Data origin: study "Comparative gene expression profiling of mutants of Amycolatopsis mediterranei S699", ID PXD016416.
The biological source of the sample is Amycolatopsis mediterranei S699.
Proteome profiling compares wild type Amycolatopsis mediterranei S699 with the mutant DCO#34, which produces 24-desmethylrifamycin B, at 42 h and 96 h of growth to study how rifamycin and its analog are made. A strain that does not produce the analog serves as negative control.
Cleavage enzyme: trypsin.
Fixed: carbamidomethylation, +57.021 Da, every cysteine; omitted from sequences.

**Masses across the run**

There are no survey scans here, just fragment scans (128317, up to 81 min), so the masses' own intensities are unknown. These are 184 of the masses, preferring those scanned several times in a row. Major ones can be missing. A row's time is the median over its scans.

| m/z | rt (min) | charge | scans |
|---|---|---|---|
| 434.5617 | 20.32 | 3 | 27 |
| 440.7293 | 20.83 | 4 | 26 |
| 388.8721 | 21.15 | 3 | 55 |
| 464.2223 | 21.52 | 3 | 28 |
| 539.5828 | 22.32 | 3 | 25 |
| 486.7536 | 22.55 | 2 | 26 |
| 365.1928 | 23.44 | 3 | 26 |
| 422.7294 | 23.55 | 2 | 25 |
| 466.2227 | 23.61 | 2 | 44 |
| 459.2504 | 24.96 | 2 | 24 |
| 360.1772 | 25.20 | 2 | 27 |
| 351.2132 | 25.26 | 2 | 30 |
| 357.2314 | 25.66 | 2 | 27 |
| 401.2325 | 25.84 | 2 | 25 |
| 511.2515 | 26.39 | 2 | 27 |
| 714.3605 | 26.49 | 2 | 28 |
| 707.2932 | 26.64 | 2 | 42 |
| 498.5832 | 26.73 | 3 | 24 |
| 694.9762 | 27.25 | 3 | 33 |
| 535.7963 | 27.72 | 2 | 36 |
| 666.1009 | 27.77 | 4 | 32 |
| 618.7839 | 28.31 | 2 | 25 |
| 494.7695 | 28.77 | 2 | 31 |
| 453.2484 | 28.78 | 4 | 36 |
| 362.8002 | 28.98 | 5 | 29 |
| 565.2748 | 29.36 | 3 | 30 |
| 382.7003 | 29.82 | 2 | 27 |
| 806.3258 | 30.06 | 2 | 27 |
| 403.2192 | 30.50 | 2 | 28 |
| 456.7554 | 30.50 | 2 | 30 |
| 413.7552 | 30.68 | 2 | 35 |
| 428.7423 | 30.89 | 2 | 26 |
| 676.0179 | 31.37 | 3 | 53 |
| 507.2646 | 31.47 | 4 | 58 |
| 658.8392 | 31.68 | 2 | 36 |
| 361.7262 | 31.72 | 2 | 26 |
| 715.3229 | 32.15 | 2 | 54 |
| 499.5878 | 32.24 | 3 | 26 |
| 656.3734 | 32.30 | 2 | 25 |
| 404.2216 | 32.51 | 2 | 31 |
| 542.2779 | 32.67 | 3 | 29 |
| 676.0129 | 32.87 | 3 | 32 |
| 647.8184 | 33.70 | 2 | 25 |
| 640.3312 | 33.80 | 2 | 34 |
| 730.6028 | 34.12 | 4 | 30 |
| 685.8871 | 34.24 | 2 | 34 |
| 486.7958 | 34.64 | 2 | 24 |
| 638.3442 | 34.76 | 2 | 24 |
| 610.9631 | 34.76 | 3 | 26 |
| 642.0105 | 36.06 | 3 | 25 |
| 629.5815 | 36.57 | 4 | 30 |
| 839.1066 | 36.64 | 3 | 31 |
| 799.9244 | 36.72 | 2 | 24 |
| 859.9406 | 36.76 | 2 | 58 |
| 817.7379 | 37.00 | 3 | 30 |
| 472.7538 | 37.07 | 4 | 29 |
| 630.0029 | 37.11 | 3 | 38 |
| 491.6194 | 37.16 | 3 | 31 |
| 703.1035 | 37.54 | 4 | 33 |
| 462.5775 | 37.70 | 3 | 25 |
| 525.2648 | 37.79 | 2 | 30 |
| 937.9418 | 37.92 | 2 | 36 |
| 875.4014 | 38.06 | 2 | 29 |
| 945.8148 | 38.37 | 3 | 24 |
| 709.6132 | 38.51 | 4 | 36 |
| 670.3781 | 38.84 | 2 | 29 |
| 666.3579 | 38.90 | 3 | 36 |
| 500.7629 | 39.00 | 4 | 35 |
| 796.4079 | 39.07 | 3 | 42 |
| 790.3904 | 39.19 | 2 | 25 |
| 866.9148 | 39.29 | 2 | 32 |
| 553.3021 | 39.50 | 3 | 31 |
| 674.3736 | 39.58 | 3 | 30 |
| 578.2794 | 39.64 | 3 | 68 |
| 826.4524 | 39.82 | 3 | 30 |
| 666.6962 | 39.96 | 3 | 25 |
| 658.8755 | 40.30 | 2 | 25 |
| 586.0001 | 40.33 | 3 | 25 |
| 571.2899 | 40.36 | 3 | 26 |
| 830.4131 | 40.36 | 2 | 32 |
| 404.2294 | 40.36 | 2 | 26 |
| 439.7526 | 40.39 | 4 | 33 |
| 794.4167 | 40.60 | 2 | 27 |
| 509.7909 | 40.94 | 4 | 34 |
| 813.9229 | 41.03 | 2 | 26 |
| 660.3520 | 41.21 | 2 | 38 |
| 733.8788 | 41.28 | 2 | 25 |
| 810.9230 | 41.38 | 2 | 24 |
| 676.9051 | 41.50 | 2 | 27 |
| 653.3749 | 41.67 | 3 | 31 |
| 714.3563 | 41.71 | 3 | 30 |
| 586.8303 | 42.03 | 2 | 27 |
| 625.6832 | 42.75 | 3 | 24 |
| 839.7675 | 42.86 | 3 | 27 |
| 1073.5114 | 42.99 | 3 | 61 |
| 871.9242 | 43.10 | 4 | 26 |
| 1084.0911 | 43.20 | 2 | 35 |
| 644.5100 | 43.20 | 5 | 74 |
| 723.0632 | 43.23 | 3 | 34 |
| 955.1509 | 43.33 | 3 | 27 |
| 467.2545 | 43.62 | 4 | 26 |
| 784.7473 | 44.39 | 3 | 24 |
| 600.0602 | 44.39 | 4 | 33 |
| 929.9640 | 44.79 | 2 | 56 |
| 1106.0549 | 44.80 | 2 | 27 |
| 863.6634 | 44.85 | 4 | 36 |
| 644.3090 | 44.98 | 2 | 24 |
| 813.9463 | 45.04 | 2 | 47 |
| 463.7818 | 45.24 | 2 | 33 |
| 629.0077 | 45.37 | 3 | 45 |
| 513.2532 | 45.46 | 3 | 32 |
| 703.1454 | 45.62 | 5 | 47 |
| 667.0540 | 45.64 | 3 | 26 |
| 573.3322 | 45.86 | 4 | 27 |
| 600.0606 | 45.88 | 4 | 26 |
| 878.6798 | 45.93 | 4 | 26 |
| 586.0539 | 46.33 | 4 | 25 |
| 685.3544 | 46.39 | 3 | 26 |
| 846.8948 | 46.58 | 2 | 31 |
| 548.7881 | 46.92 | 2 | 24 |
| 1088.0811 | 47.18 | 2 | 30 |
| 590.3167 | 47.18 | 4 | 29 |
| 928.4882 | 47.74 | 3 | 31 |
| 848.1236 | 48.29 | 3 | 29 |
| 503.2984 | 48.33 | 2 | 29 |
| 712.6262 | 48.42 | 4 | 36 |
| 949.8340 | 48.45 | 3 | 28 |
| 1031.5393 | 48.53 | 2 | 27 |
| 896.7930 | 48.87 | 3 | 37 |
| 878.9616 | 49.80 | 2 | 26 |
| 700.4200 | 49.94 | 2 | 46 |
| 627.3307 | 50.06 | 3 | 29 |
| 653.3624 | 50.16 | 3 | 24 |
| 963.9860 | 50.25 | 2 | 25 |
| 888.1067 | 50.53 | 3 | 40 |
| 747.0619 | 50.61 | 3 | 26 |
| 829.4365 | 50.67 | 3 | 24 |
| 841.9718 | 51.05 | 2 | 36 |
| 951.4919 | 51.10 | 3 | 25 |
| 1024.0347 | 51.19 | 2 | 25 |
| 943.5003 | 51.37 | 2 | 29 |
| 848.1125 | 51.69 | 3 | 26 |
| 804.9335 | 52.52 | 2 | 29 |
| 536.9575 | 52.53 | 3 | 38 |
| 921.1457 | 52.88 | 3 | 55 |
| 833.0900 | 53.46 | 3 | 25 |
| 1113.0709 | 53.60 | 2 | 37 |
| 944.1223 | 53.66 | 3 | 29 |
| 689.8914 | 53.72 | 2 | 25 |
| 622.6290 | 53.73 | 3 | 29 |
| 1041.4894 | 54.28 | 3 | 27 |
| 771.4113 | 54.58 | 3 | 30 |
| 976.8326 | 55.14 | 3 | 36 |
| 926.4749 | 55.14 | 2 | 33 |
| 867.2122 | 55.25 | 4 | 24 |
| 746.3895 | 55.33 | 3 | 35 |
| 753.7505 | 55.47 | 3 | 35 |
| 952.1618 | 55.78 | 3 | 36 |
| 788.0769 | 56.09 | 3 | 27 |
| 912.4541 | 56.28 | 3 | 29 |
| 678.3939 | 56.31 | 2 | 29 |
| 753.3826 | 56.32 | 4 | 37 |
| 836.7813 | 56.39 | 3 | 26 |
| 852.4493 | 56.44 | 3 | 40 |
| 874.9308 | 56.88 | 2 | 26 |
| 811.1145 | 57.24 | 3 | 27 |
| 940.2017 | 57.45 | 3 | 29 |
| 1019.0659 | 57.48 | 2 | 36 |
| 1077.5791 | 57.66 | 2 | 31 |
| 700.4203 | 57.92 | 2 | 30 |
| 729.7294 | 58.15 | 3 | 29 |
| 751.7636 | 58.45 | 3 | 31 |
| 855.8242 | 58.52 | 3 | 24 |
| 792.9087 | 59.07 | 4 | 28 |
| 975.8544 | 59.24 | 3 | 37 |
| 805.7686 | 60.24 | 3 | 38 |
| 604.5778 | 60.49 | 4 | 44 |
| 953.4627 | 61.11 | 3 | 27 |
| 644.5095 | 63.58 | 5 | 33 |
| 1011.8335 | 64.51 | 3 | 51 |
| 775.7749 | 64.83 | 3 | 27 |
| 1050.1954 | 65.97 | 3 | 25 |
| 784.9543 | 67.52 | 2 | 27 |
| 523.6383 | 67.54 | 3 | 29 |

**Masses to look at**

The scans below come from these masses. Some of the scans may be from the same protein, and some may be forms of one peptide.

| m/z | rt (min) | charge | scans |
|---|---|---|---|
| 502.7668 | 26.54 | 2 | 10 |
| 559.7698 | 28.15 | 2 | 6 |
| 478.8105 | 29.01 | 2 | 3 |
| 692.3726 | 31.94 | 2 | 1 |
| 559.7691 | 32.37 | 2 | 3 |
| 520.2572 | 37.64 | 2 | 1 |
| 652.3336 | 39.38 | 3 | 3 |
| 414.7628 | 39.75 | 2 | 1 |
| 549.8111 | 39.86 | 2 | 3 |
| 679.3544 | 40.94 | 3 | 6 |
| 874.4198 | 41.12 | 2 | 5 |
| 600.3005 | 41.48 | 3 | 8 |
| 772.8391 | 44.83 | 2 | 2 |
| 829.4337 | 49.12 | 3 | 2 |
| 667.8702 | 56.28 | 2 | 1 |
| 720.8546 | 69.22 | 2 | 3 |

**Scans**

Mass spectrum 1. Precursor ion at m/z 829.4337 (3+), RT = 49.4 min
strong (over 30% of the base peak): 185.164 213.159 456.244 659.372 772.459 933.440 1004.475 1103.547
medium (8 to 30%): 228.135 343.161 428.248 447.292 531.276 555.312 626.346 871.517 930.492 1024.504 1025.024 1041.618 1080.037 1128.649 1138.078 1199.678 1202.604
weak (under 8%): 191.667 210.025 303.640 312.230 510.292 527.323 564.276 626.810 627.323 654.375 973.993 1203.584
Leading candidate: no reliable match

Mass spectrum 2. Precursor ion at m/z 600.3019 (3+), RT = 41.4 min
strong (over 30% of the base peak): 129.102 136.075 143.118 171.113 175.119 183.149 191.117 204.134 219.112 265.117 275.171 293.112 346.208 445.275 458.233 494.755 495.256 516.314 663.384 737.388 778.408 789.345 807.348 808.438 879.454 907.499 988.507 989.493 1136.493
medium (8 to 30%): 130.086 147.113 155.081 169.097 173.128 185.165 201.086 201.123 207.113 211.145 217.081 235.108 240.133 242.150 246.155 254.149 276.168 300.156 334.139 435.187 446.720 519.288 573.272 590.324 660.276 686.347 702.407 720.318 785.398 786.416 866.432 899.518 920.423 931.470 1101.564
Leading candidate: FAEKDESLTDFAVAAGK (99%)
Peak labels: 516.31 is y6; 346.21 is y4; 663.38 is y7; 778.41 is y8; 445.28 is y5; 191.12 is a2; 129.10 is y1-H2O; 807.35 is b7; 219.11 is b2; 879.45 is y9; 143.12 is int(AV-CO); 275.17 is y3; 204.13 is y2; 171.11 is int(AV); 789.35 is b7-H2O; 201.09 is int(AE); 147.11 is y1; 217.08 is int(ES); 130.09 is y1-NH3; 334.14 is int(DFA); 201.12 is int(SL); 173.13 is int(SL-CO); 720.32 is b6; 242.15 is int(AVA); 435.19 is int(TDFA)

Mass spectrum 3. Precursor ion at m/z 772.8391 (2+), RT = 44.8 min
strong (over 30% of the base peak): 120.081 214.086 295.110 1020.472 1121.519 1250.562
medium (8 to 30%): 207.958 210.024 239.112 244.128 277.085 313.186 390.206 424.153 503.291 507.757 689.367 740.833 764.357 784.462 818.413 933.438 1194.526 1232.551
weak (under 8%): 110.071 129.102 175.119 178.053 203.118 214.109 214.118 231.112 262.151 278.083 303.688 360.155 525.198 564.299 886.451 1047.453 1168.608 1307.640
Leading candidate: FM[+15.9949]ETSDEWIQSR (99%)
Peak labels: 1250.56 is y10; 1121.52 is y9; 295.11 is b2; 1020.47 is y8; 120.08 is immonium F; 818.41 is y6; 390.21 is y3; 933.44 is y7; 689.37 is y5; 503.29 is y4; 1232.55 is y10-H2O; 424.15 is b3; 740.83 is parent-CH4SO++; 277.09 is int(M[+15.9949]E); 231.11 is b2-CH4SO; 262.15 is y2; 175.12 is y1; 525.20 is b4; 360.16 is b3-CH4SO

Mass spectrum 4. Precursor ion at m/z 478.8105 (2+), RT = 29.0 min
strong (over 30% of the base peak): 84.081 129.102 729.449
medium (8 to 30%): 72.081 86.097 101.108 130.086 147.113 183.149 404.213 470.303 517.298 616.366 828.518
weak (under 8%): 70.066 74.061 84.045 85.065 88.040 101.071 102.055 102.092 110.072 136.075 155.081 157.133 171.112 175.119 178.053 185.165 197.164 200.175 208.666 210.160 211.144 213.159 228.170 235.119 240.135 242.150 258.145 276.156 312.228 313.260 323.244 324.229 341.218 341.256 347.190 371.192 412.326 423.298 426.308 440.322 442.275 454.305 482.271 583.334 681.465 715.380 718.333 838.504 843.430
Leading candidate: KVLVIGAEK (99%)
Peak labels: 129.10 is y1-H2O; 84.08 is immonium K-NH3; 729.45 is y7; 517.30 is y5; 404.21 is y4; 86.10 is immonium L/I; 828.52 is y8; 616.37 is y6; 72.08 is immonium V; 147.11 is y1; 130.09 is y1-NH3; 101.11 is a1; 228.17 is b2; 213.16 is int(VL); 185.17 is int(VL-CO); 211.14 is b2-NH3; 276.16 is y2; 102.06 is immonium E; 210.16 is b2-H2O; 258.15 is y2-H2O; 347.19 is y3; 371.19 is int(IGAE); 84.05 is immonium E-H2O; 312.23 is int(VLV); 171.11 is int(IG); 341.22 is int(VIGA); 341.26 is b3; 200.18 is a2; 323.24 is b3-H2O; 440.32 is b4; 681.47 is b7; 324.23 is b3-NH3; 423.30 is b4-NH3; 412.33 is a4; 242.15 is int(IGA); 313.26 is a3

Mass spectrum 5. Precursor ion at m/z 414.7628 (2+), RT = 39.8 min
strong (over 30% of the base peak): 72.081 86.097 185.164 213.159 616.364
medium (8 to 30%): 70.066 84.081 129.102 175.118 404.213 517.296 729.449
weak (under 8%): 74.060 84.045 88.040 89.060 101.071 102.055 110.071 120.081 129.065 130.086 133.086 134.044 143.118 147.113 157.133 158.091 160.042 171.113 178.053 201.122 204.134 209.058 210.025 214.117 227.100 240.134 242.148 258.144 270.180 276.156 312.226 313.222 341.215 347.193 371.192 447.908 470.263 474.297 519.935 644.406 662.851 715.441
Compared with scan 4, the neutral mass is about 128.10 Da lighter. Recurring here: that scan's y1, y2, y3, y4, y5, y6 and y7. Shifted by that mass: that scan's b3 to 213.16 (b2 here), b4 to 312.23 (b3 here).
Leading candidate: VLVIGAEK (99%)
Peak labels: 72.08 is immonium V; 86.10 is immonium L/I; 185.16 is a2; 616.36 is y6; 213.16 is b2; 517.30 is y5; 404.21 is y4; 129.10 is y1-H2O; 84.08 is immonium K-NH3; 729.45 is y7; 147.11 is y1; 276.16 is y2; 347.19 is y3; 258.14 is y2-H2O; 101.07 is int(GA-CO); 130.09 is y1-NH3; 242.15 is int(IGA); 341.22 is int(VIGA); 84.05 is immonium E-H2O; 129.07 is int(GA); 143.12 is int(IG-CO); 371.19 is int(IGAE); 312.23 is b3; 270.18 is int(VIG); 102.06 is immonium E; 171.11 is int(IG)

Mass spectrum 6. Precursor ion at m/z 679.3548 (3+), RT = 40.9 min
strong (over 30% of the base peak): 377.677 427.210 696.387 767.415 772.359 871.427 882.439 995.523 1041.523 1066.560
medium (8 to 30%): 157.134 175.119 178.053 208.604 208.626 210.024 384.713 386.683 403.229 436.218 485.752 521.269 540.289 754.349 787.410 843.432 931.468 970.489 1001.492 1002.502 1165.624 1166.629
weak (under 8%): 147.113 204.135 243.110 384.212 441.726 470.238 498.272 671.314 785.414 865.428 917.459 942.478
Leading candidate: TRPDGSGTVVALDAGVHAQGK (99%)
Peak labels: 871.43 is b9; 882.44 is y9; 1066.56 is y11; 1041.52 is b11; 772.36 is b8; 696.39 is y7; 767.42 is y8; 995.52 is y10; 377.68 is b8-H2O++; 427.21 is b9-H2O++; 754.35 is b8-H2O; 970.49 is b10; 540.29 is y5; 485.75 is b10++; 436.22 is b9++; 403.23 is y4; 843.43 is a9; 1166.63 is y12 isotope; 1165.62 is y12; 521.27 is b11++; 386.68 is b8++; 384.21 is y8++; 498.27 is y10++; 671.31 is b7; 441.73 is y9++; 147.11 is y1; 470.24 is b4; 865.43 is y9-NH3; 204.14 is y2

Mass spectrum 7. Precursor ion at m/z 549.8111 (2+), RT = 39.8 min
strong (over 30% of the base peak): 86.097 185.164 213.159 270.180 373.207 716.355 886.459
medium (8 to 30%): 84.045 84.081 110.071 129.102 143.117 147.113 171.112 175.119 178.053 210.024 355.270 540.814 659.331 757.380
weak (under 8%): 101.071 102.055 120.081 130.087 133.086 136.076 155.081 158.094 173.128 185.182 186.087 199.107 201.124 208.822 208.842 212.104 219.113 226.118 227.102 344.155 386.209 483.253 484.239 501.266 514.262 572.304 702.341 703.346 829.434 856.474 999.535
Leading candidate: VLGIGSAQPEK (99%)
Peak labels: 185.16 is a2; 86.10 is immonium L/I; 886.46 is y9; 716.36 is y7; 373.21 is y3; 270.18 is b3; 213.16 is b2; 143.12 is int(LG-CO); 129.10 is y1-H2O; 84.08 is immonium K-NH3; 147.11 is y1; 659.33 is y6; 84.05 is immonium E-H2O; 171.11 is int(LG); 572.30 is y5; 484.24 is y4-NH3; 999.54 is y10; 102.06 is immonium E; 501.27 is y4; 829.43 is y8; 227.10 is int(PE); 483.25 is y4-H2O; 101.07 is immonium Q; 199.11 is int(PE-CO); 226.12 is int(QP); 130.09 is y1-NH3; 344.16 is int(GSAQ)

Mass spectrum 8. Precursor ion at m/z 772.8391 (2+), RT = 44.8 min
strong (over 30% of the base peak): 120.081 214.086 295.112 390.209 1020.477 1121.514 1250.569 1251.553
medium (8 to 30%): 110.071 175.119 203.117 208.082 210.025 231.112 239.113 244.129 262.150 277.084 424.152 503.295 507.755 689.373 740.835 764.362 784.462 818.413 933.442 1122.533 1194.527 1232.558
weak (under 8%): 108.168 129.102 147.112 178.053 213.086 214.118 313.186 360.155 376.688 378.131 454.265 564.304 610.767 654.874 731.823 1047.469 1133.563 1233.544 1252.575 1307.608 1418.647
The same precursor as scan 3 and at about the same time. Shared peaks include that scan's y3, y4, y5, y6, y7, y8, y9 and y10.
Leading candidate: FM[+15.9949]ETSDEWIQSR (99%)
Peak labels: 1250.57 is y10; 1121.51 is y9; 1020.48 is y8; 295.11 is b2; 120.08 is immonium F; 390.21 is y3; 503.30 is y4; 933.44 is y7; 818.41 is y6; 689.37 is y5; 262.15 is y2; 175.12 is y1; 231.11 is b2-CH4SO; 1232.56 is y10-H2O; 740.84 is parent-CH4SO++; 424.15 is b3; 277.08 is int(M[+15.9949]E); 360.16 is b3-CH4SO; 1233.54 is y10-NH3; 378.13 is int(M[+15.9949]ET)

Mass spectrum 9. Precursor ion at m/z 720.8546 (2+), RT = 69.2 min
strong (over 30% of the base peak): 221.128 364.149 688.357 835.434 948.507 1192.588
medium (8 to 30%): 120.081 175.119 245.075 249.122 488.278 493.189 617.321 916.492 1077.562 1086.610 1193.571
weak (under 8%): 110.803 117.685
Leading candidate: TFDELFAELAER (99%)
Peak labels: 835.43 is y7; 221.13 is a2; 1192.59 is y10; 688.36 is y6; 364.15 is b3; 948.51 is y8; 493.19 is b4; 249.12 is b2; 120.08 is immonium F; 175.12 is y1; 617.32 is y5; 245.08 is int(DE); 488.28 is y4; 1077.56 is y9

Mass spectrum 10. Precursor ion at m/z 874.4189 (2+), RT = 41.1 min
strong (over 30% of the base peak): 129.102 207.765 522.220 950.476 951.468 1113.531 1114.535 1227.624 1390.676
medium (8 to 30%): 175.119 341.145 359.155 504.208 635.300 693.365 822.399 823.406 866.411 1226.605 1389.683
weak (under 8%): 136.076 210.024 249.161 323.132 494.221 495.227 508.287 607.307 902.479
Leading candidate: DDKYIYQEGQSVFR (99%)
Peak labels: 1113.53 is y9; 522.22 is b4; 950.48 is y8; 504.21 is b4-H2O; 693.37 is y6; 359.16 is b3; 1226.61 is y10; 635.30 is b5; 823.41 is y7 isotope; 822.40 is y7; 1389.68 is y11; 175.12 is y1; 341.15 is b3-H2O; 508.29 is y4; 607.31 is a5; 494.22 is a4; 136.08 is immonium Y

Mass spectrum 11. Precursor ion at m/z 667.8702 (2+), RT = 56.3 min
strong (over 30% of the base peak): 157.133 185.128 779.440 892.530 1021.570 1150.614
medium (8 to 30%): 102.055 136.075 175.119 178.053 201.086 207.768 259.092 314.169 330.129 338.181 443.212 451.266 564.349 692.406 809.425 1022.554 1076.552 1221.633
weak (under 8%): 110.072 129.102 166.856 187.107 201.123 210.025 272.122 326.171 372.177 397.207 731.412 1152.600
Leading candidate: LAEEISQLLYR (99%)
Peak labels: 779.44 is y6; 892.53 is y7; 185.13 is b2; 157.13 is a2; 1021.57 is y8; 1150.61 is y9; 259.09 is int(EE); 338.18 is y2; 451.27 is y3; 564.35 is y4; 175.12 is y1; 443.21 is b4; 692.41 is y5; 314.17 is b3; 1221.63 is y10; 330.13 is int(AEE); 102.06 is immonium E; 201.09 is int(AE); 136.08 is immonium Y; 201.12 is int(IS); 372.18 is int(EEI)

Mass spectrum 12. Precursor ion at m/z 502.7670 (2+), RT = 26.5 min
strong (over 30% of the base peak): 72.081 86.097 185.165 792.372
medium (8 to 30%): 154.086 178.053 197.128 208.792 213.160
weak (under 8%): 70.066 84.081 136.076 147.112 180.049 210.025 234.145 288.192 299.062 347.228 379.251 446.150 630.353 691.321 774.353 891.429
Leading candidate: IVTNDDLSK (99%)
Peak labels: 86.10 is immonium L/I; 185.17 is a2; 792.37 is y7; 72.08 is immonium V; 213.16 is b2; 891.43 is y8; 234.15 is y2; 347.23 is y3; 691.32 is y6; 147.11 is y1; 774.35 is y7-H2O; 446.15 is int(TNDD); 84.08 is immonium K-NH3

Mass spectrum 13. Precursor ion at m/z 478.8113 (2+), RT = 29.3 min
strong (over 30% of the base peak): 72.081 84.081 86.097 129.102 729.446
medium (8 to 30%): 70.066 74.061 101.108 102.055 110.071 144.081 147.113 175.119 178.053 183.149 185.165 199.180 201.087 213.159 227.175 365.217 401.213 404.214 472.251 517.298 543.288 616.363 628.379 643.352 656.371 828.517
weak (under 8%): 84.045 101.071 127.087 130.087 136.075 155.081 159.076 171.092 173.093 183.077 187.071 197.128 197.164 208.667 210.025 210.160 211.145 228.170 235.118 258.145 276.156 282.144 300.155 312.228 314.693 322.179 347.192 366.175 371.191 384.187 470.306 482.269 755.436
The same precursor as scan 4 and at about the same time. The peaks in common include that scan's y1, y2, y3, y4, y5, y6, y7 and y8.
Leading candidate: KVLVIGAEK (99%)
Peak labels: 129.10 is y1-H2O; 84.08 is immonium K-NH3; 729.45 is y7; 86.10 is immonium L/I; 72.08 is immonium V; 517.30 is y5; 828.52 is y8; 404.21 is y4; 616.36 is y6; 147.11 is y1; 101.11 is a1; 102.06 is immonium E; 211.15 is b2-NH3; 130.09 is y1-NH3; 228.17 is b2; 84.05 is immonium E-H2O; 258.15 is y2-H2O; 210.16 is b2-H2O; 276.16 is y2; 371.19 is int(IGAE); 312.23 is int(VLV); 347.19 is y3
Likely co-fragmented peptide: EAVLAAPER, charge 2, m/z 478.26; its peaks: 175.12 is y1; 201.09 is b2; 300.16 is b3; 401.21 is y3; 472.25 is y4; 543.29 is y5; 656.37 is y6; 755.44 is y7

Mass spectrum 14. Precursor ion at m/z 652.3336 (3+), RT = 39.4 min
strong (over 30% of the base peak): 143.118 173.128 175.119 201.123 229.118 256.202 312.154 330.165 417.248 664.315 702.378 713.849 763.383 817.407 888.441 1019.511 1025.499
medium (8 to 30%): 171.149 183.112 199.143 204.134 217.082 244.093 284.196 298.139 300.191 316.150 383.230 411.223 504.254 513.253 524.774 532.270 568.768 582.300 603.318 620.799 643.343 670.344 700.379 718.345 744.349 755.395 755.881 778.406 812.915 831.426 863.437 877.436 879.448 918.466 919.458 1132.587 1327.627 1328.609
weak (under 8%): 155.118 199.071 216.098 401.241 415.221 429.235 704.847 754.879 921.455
Leading candidate: LDTVVVSSQHADGIDLER via the M+1 peak (90%)
Peak labels: 763.38 is y14++; 713.85 is y13++; 664.32 is y12++; 201.12 is a2; 888.44 is y8; 229.12 is b2; 312.15 is b3-H2O; 702.38 is y6; 817.41 is y7; 330.17 is b3; 1025.50 is y9; 175.12 is y1; 417.25 is y3; 411.22 is b4-H2O; 504.25 is y9-H2O++; 1327.63 is y12; 513.25 is y9++; 812.92 is y15++; 171.15 is int(VV-CO); 199.14 is int(VV); 298.14 is int(DTV-H2O); 863.44 is y16++; 620.80 is y11++; 532.27 is y4; 300.19 is int(TVV); 244.09 is int(ADG); 524.77 is b10-H2O++; 316.15 is int(DTV); 568.77 is y10-NH3++; 217.08 is int(DT); 401.24 is a4; 429.24 is b4; 704.85 is y13-H2O++; 415.22 is int(DTVV); 199.07 is int(DT-H2O); 216.10 is int(SQ)

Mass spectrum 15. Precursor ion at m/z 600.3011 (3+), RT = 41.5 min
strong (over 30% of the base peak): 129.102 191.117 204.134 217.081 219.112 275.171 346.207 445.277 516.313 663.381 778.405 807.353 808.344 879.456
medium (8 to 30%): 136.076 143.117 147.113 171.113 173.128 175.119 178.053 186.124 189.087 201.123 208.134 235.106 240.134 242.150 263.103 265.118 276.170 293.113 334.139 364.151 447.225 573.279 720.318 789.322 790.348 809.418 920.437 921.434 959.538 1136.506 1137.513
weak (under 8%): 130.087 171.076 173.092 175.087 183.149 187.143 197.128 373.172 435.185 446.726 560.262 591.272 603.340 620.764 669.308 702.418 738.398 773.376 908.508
Same precursor as scan 2 and at about the same time. The peaks in common include scan 2's y2, y3, y4, y5, y6, y7, y8 and y9.
Leading candidate: FAEKDESLTDFAVAAGK (99%)
Peak labels: 516.31 is y6; 346.21 is y4; 191.12 is a2; 445.28 is y5; 275.17 is y3; 778.41 is y8; 663.38 is y7; 219.11 is b2; 204.13 is y2; 129.10 is y1-H2O; 807.35 is b7; 879.46 is y9; 217.08 is int(ES); 235.11 is int(DF-CO); 143.12 is int(AV-CO); 147.11 is y1; 334.14 is int(DFA); 921.43 is b8 isotope; 242.15 is int(AVA); 171.11 is int(AV); 920.44 is b8; 186.12 is y2-H2O; 1136.51 is b10; 189.09 is int(ES-CO); 263.10 is int(DF); 720.32 is b6; 173.13 is int(SL-CO); 364.15 is int(TDF); 201.12 is int(SL); 435.19 is int(TDFA); 373.17 is int(EKD); 591.27 is b5; 130.09 is y1-NH3

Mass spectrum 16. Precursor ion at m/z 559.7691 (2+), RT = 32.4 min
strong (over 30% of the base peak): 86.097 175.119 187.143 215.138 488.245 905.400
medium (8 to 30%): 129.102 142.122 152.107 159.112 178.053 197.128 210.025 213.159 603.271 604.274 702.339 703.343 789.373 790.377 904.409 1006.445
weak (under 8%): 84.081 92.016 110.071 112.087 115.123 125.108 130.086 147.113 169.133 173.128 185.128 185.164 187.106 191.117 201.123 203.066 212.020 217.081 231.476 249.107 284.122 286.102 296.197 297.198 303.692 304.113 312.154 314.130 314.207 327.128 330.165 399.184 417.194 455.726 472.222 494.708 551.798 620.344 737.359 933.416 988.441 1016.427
Leading candidate: LTDSVDPTDR (99%)
Peak labels: 86.10 is immonium L/I; 488.25 is y4; 187.14 is a2; 175.12 is y1; 215.14 is b2; 603.27 is y5; 197.13 is b2-H2O; 789.37 is y7; 159.11 is int(SV-CO); 702.34 is y6; 312.15 is b3-H2O; 203.07 is int(DS); 217.08 is int(TD); 330.17 is b3; 417.19 is b4; 286.10 is int(TDS-H2O); 304.11 is int(TDS); 399.18 is b4-H2O; 187.11 is int(SV); 494.71 is y9-NH3++; 112.09 is immonium R-NH3

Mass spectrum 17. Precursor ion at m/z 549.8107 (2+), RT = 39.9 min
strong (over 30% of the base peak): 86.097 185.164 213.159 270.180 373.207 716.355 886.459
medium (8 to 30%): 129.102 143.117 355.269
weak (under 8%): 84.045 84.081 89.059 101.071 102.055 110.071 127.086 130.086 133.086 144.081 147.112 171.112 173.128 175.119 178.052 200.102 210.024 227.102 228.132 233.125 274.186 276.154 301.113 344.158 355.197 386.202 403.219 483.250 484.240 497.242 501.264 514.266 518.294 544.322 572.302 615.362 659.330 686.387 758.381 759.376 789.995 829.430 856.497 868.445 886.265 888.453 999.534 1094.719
The same precursor as scan 7 and at about the same time. The peaks in common include that scan's y1, y3, y4, y5, y6, y7, y8 and y9.
Leading candidate: VLGIGSAQPEK (99%)
Peak labels: 185.16 is a2; 86.10 is immonium L/I; 886.46 is y9; 373.21 is y3; 716.36 is y7; 270.18 is b3; 213.16 is b2; 143.12 is int(LG-CO); 129.10 is y1-H2O; 84.08 is immonium K-NH3; 147.11 is y1; 659.33 is y6; 829.43 is y8; 171.11 is int(LG); 484.24 is y4-NH3; 101.07 is immonium Q; 227.10 is int(PE); 483.25 is y4-H2O; 501.26 is y4; 355.20 is y3-H2O; 572.30 is y5; 84.05 is immonium E-H2O; 130.09 is y1-NH3; 868.45 is y9-H2O; 102.06 is immonium E; 344.16 is int(GSAQ); 200.10 is int(AQ); 276.15 is y2; 228.13 is int(GIG)

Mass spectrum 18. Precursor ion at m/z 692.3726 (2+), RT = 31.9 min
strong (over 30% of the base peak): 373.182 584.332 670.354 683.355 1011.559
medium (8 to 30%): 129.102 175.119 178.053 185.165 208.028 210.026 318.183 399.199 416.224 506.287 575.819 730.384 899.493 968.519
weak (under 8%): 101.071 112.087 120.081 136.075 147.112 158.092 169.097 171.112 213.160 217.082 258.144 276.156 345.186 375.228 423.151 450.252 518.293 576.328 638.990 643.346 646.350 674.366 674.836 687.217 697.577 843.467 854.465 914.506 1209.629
Leading candidate: TDRPALSLNPGSR (99%)
Peak labels: 584.33 is y11++; 1011.56 is y10; 373.18 is b3; 968.52 is b9; 175.12 is y1; 399.20 is y4-NH3; 416.22 is y4; 730.38 is y7; 575.82 is y11-NH3++; 506.29 is y10++; 914.51 is y9; 1209.63 is b12; 345.19 is a3; 158.09 is y1-NH3; 169.10 is int(PA); 643.35 is y6; 843.47 is y8; 112.09 is immonium R-NH3; 217.08 is b2; 854.47 is b8

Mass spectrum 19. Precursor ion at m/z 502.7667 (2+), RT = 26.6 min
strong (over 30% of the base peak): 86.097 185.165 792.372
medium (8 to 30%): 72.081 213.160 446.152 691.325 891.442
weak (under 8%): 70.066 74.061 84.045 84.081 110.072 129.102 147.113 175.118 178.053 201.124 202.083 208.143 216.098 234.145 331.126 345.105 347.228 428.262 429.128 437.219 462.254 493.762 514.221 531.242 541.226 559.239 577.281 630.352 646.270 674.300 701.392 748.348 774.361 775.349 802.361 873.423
The same precursor as scan 12 and at about the same time. Recurring here: that scan's b2, y1, y2, y3, y6, y7 and y8.
Leading candidate: IVTNDDLSK (99%)
Peak labels: 86.10 is immonium L/I; 185.17 is a2; 792.37 is y7; 72.08 is immonium V; 213.16 is b2; 891.44 is y8; 446.15 is int(TNDD); 691.33 is y6; 234.15 is y2; 347.23 is y3; 462.25 is y4; 577.28 is y5; 147.11 is y1; 129.10 is y1-H2O; 774.36 is y7-H2O; 74.06 is immonium T; 84.08 is immonium K-NH3; 437.22 is y8-H2O++; 493.76 is parent-H2O++; 775.35 is y7-NH3; 345.11 is int(NDD); 331.13 is int(TND); 201.12 is int(VT); 216.10 is int(TN); 674.30 is y6-NH3; 873.42 is y8-H2O

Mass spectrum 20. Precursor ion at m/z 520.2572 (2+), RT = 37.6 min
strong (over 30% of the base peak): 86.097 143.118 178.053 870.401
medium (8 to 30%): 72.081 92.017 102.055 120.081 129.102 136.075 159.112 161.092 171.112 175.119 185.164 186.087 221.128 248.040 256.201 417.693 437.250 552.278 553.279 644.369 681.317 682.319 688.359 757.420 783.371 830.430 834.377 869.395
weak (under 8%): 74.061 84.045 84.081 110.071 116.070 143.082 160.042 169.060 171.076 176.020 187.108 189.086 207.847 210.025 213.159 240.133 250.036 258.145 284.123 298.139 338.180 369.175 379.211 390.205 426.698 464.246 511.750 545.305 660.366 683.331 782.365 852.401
Leading candidate: GLSTEDVYR (99%)
Peak labels: 143.12 is a2; 86.10 is immonium L/I; 171.11 is b2; 72.08 is immonium V; 175.12 is y1; 102.06 is immonium E; 552.28 is y4; 681.32 is y5; 437.25 is y3; 869.40 is y7; 136.08 is immonium Y; 74.06 is immonium T; 84.05 is immonium E-H2O; 782.37 is y6; 338.18 is y2; 240.13 is b3-H2O; 258.15 is b3

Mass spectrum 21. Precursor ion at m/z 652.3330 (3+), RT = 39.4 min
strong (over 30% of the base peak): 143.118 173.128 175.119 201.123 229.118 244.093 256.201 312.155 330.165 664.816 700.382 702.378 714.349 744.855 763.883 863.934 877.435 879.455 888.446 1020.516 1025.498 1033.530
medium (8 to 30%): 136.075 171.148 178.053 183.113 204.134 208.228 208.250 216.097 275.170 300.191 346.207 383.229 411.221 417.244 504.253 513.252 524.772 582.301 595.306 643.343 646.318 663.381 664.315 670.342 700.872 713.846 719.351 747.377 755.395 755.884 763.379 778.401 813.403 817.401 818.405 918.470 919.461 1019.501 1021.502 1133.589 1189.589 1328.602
Compared with scan 2, the neutral mass is about 156.09 Da heavier. Recurring here: scan 2's y2, y3, y4, y7, y8 and y9.
Leading candidate: RFAEKDESLTDFAVAAGK (90%)
Peak labels: 879.46 is y9; 504.25 is b4; 817.40 is y16-H2O++; 204.13 is y2; 346.21 is y4; 275.17 is y3; 663.38 is y7; 778.40 is y8; 747.38 is b6
Likely co-fragmented peptide: LDTVVVSSQHADGIDLER, charge 3, m/z 652.00; its peaks: 175.12 is y1; 229.12 is b2; 330.17 is b3; 417.24 is y3; 702.38 is y6; 1025.50 is y9

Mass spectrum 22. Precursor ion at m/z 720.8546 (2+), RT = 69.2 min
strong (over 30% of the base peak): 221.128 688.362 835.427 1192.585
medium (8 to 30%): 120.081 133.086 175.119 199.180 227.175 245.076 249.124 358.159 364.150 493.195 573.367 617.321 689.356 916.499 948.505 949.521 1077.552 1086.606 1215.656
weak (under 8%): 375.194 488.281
Same precursor as scan 9 and at about the same time. Shared peaks include scan 9's y1, y4, y5, y6, y7, y8, y9 and y10.
Leading candidate: TFDELFAELAER (99%)
Peak labels: 221.13 is a2; 835.43 is y7; 1192.59 is y10; 688.36 is y6; 948.51 is y8; 364.15 is b3; 175.12 is y1; 249.12 is b2; 245.08 is int(DE); 120.08 is immonium F; 617.32 is y5; 1077.55 is y9; 493.20 is b4; 358.16 is int(DEL); 488.28 is y4; 375.19 is y3

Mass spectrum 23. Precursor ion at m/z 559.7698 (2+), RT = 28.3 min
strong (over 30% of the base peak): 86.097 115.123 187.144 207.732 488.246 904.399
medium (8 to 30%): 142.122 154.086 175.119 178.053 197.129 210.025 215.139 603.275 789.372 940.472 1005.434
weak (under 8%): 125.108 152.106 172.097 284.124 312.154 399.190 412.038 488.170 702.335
The same precursor as scan 16, but 4 min earlier. Recurring here: scan 16's b2, y1, y4, y5, y6 and y7.
Leading candidate: LTDSVDPTDR (99%)
Peak labels: 488.25 is y4; 86.10 is immonium L/I; 904.40 is y8; 187.14 is a2; 603.28 is y5; 175.12 is y1; 789.37 is y7; 215.14 is b2; 197.13 is b2-H2O; 1005.43 is y9; 312.15 is b3-H2O; 702.34 is y6; 399.19 is b4-H2O

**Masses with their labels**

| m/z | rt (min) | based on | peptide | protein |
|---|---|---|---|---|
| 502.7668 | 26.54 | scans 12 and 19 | IVTNDDLSK | fabH |
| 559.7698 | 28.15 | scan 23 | LTDSVDPTDR | fabH |
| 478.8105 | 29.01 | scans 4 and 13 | KVLVIGAEK | fabH |
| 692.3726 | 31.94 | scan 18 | TDRPALSLNPGSR | fabH |
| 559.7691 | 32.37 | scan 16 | LTDSVDPTDR | fabH |
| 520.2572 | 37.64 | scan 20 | GLSTEDVYR | hisE |
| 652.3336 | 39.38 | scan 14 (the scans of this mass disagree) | LDTVVVSSQHADGIDLER via the M+1 peak | metK |
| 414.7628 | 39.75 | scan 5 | VLVIGAEK | fabH |
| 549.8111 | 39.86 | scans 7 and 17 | VLGIGSAQPEK | fabH |
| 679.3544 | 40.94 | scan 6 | TRPDGSGTVVALDAGVHAQGK | hisE |
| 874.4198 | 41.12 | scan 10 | DDKYIYQEGQSVFR | fabH |
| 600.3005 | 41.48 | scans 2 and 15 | FAEKDESLTDFAVAAGK | fabH |
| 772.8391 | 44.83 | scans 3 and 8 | FM[+15.9949]ETSDEWIQSR | fabH |
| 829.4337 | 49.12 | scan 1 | unknown | - |
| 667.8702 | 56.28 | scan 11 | LAEEISQLLYR | hisE |
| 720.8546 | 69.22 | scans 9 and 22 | TFDELFAELAER | hisE |

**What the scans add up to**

- Scans 2, 3, 4, 5, 7, 8, 10, 12, 13, 15, 16, 17, 18, 19, 21 and 23: 10 peptides of Beta-ketoacyl-[acyl-carrier-protein] synthase III (fabH, A0A9R0NU14). These scans cover residues 2-14, 18-49, 56-73, 146-164 and 206-219 of its 327 residues.
- Scans 6, 9, 11, 20 and 22: 4 peptides of Phosphoribosyl-ATP pyrophosphatase (hisE, A0A9R0UA92). These scans cover residues 3-14, 17-37, 58-68 and 77-85 of its 87 residues.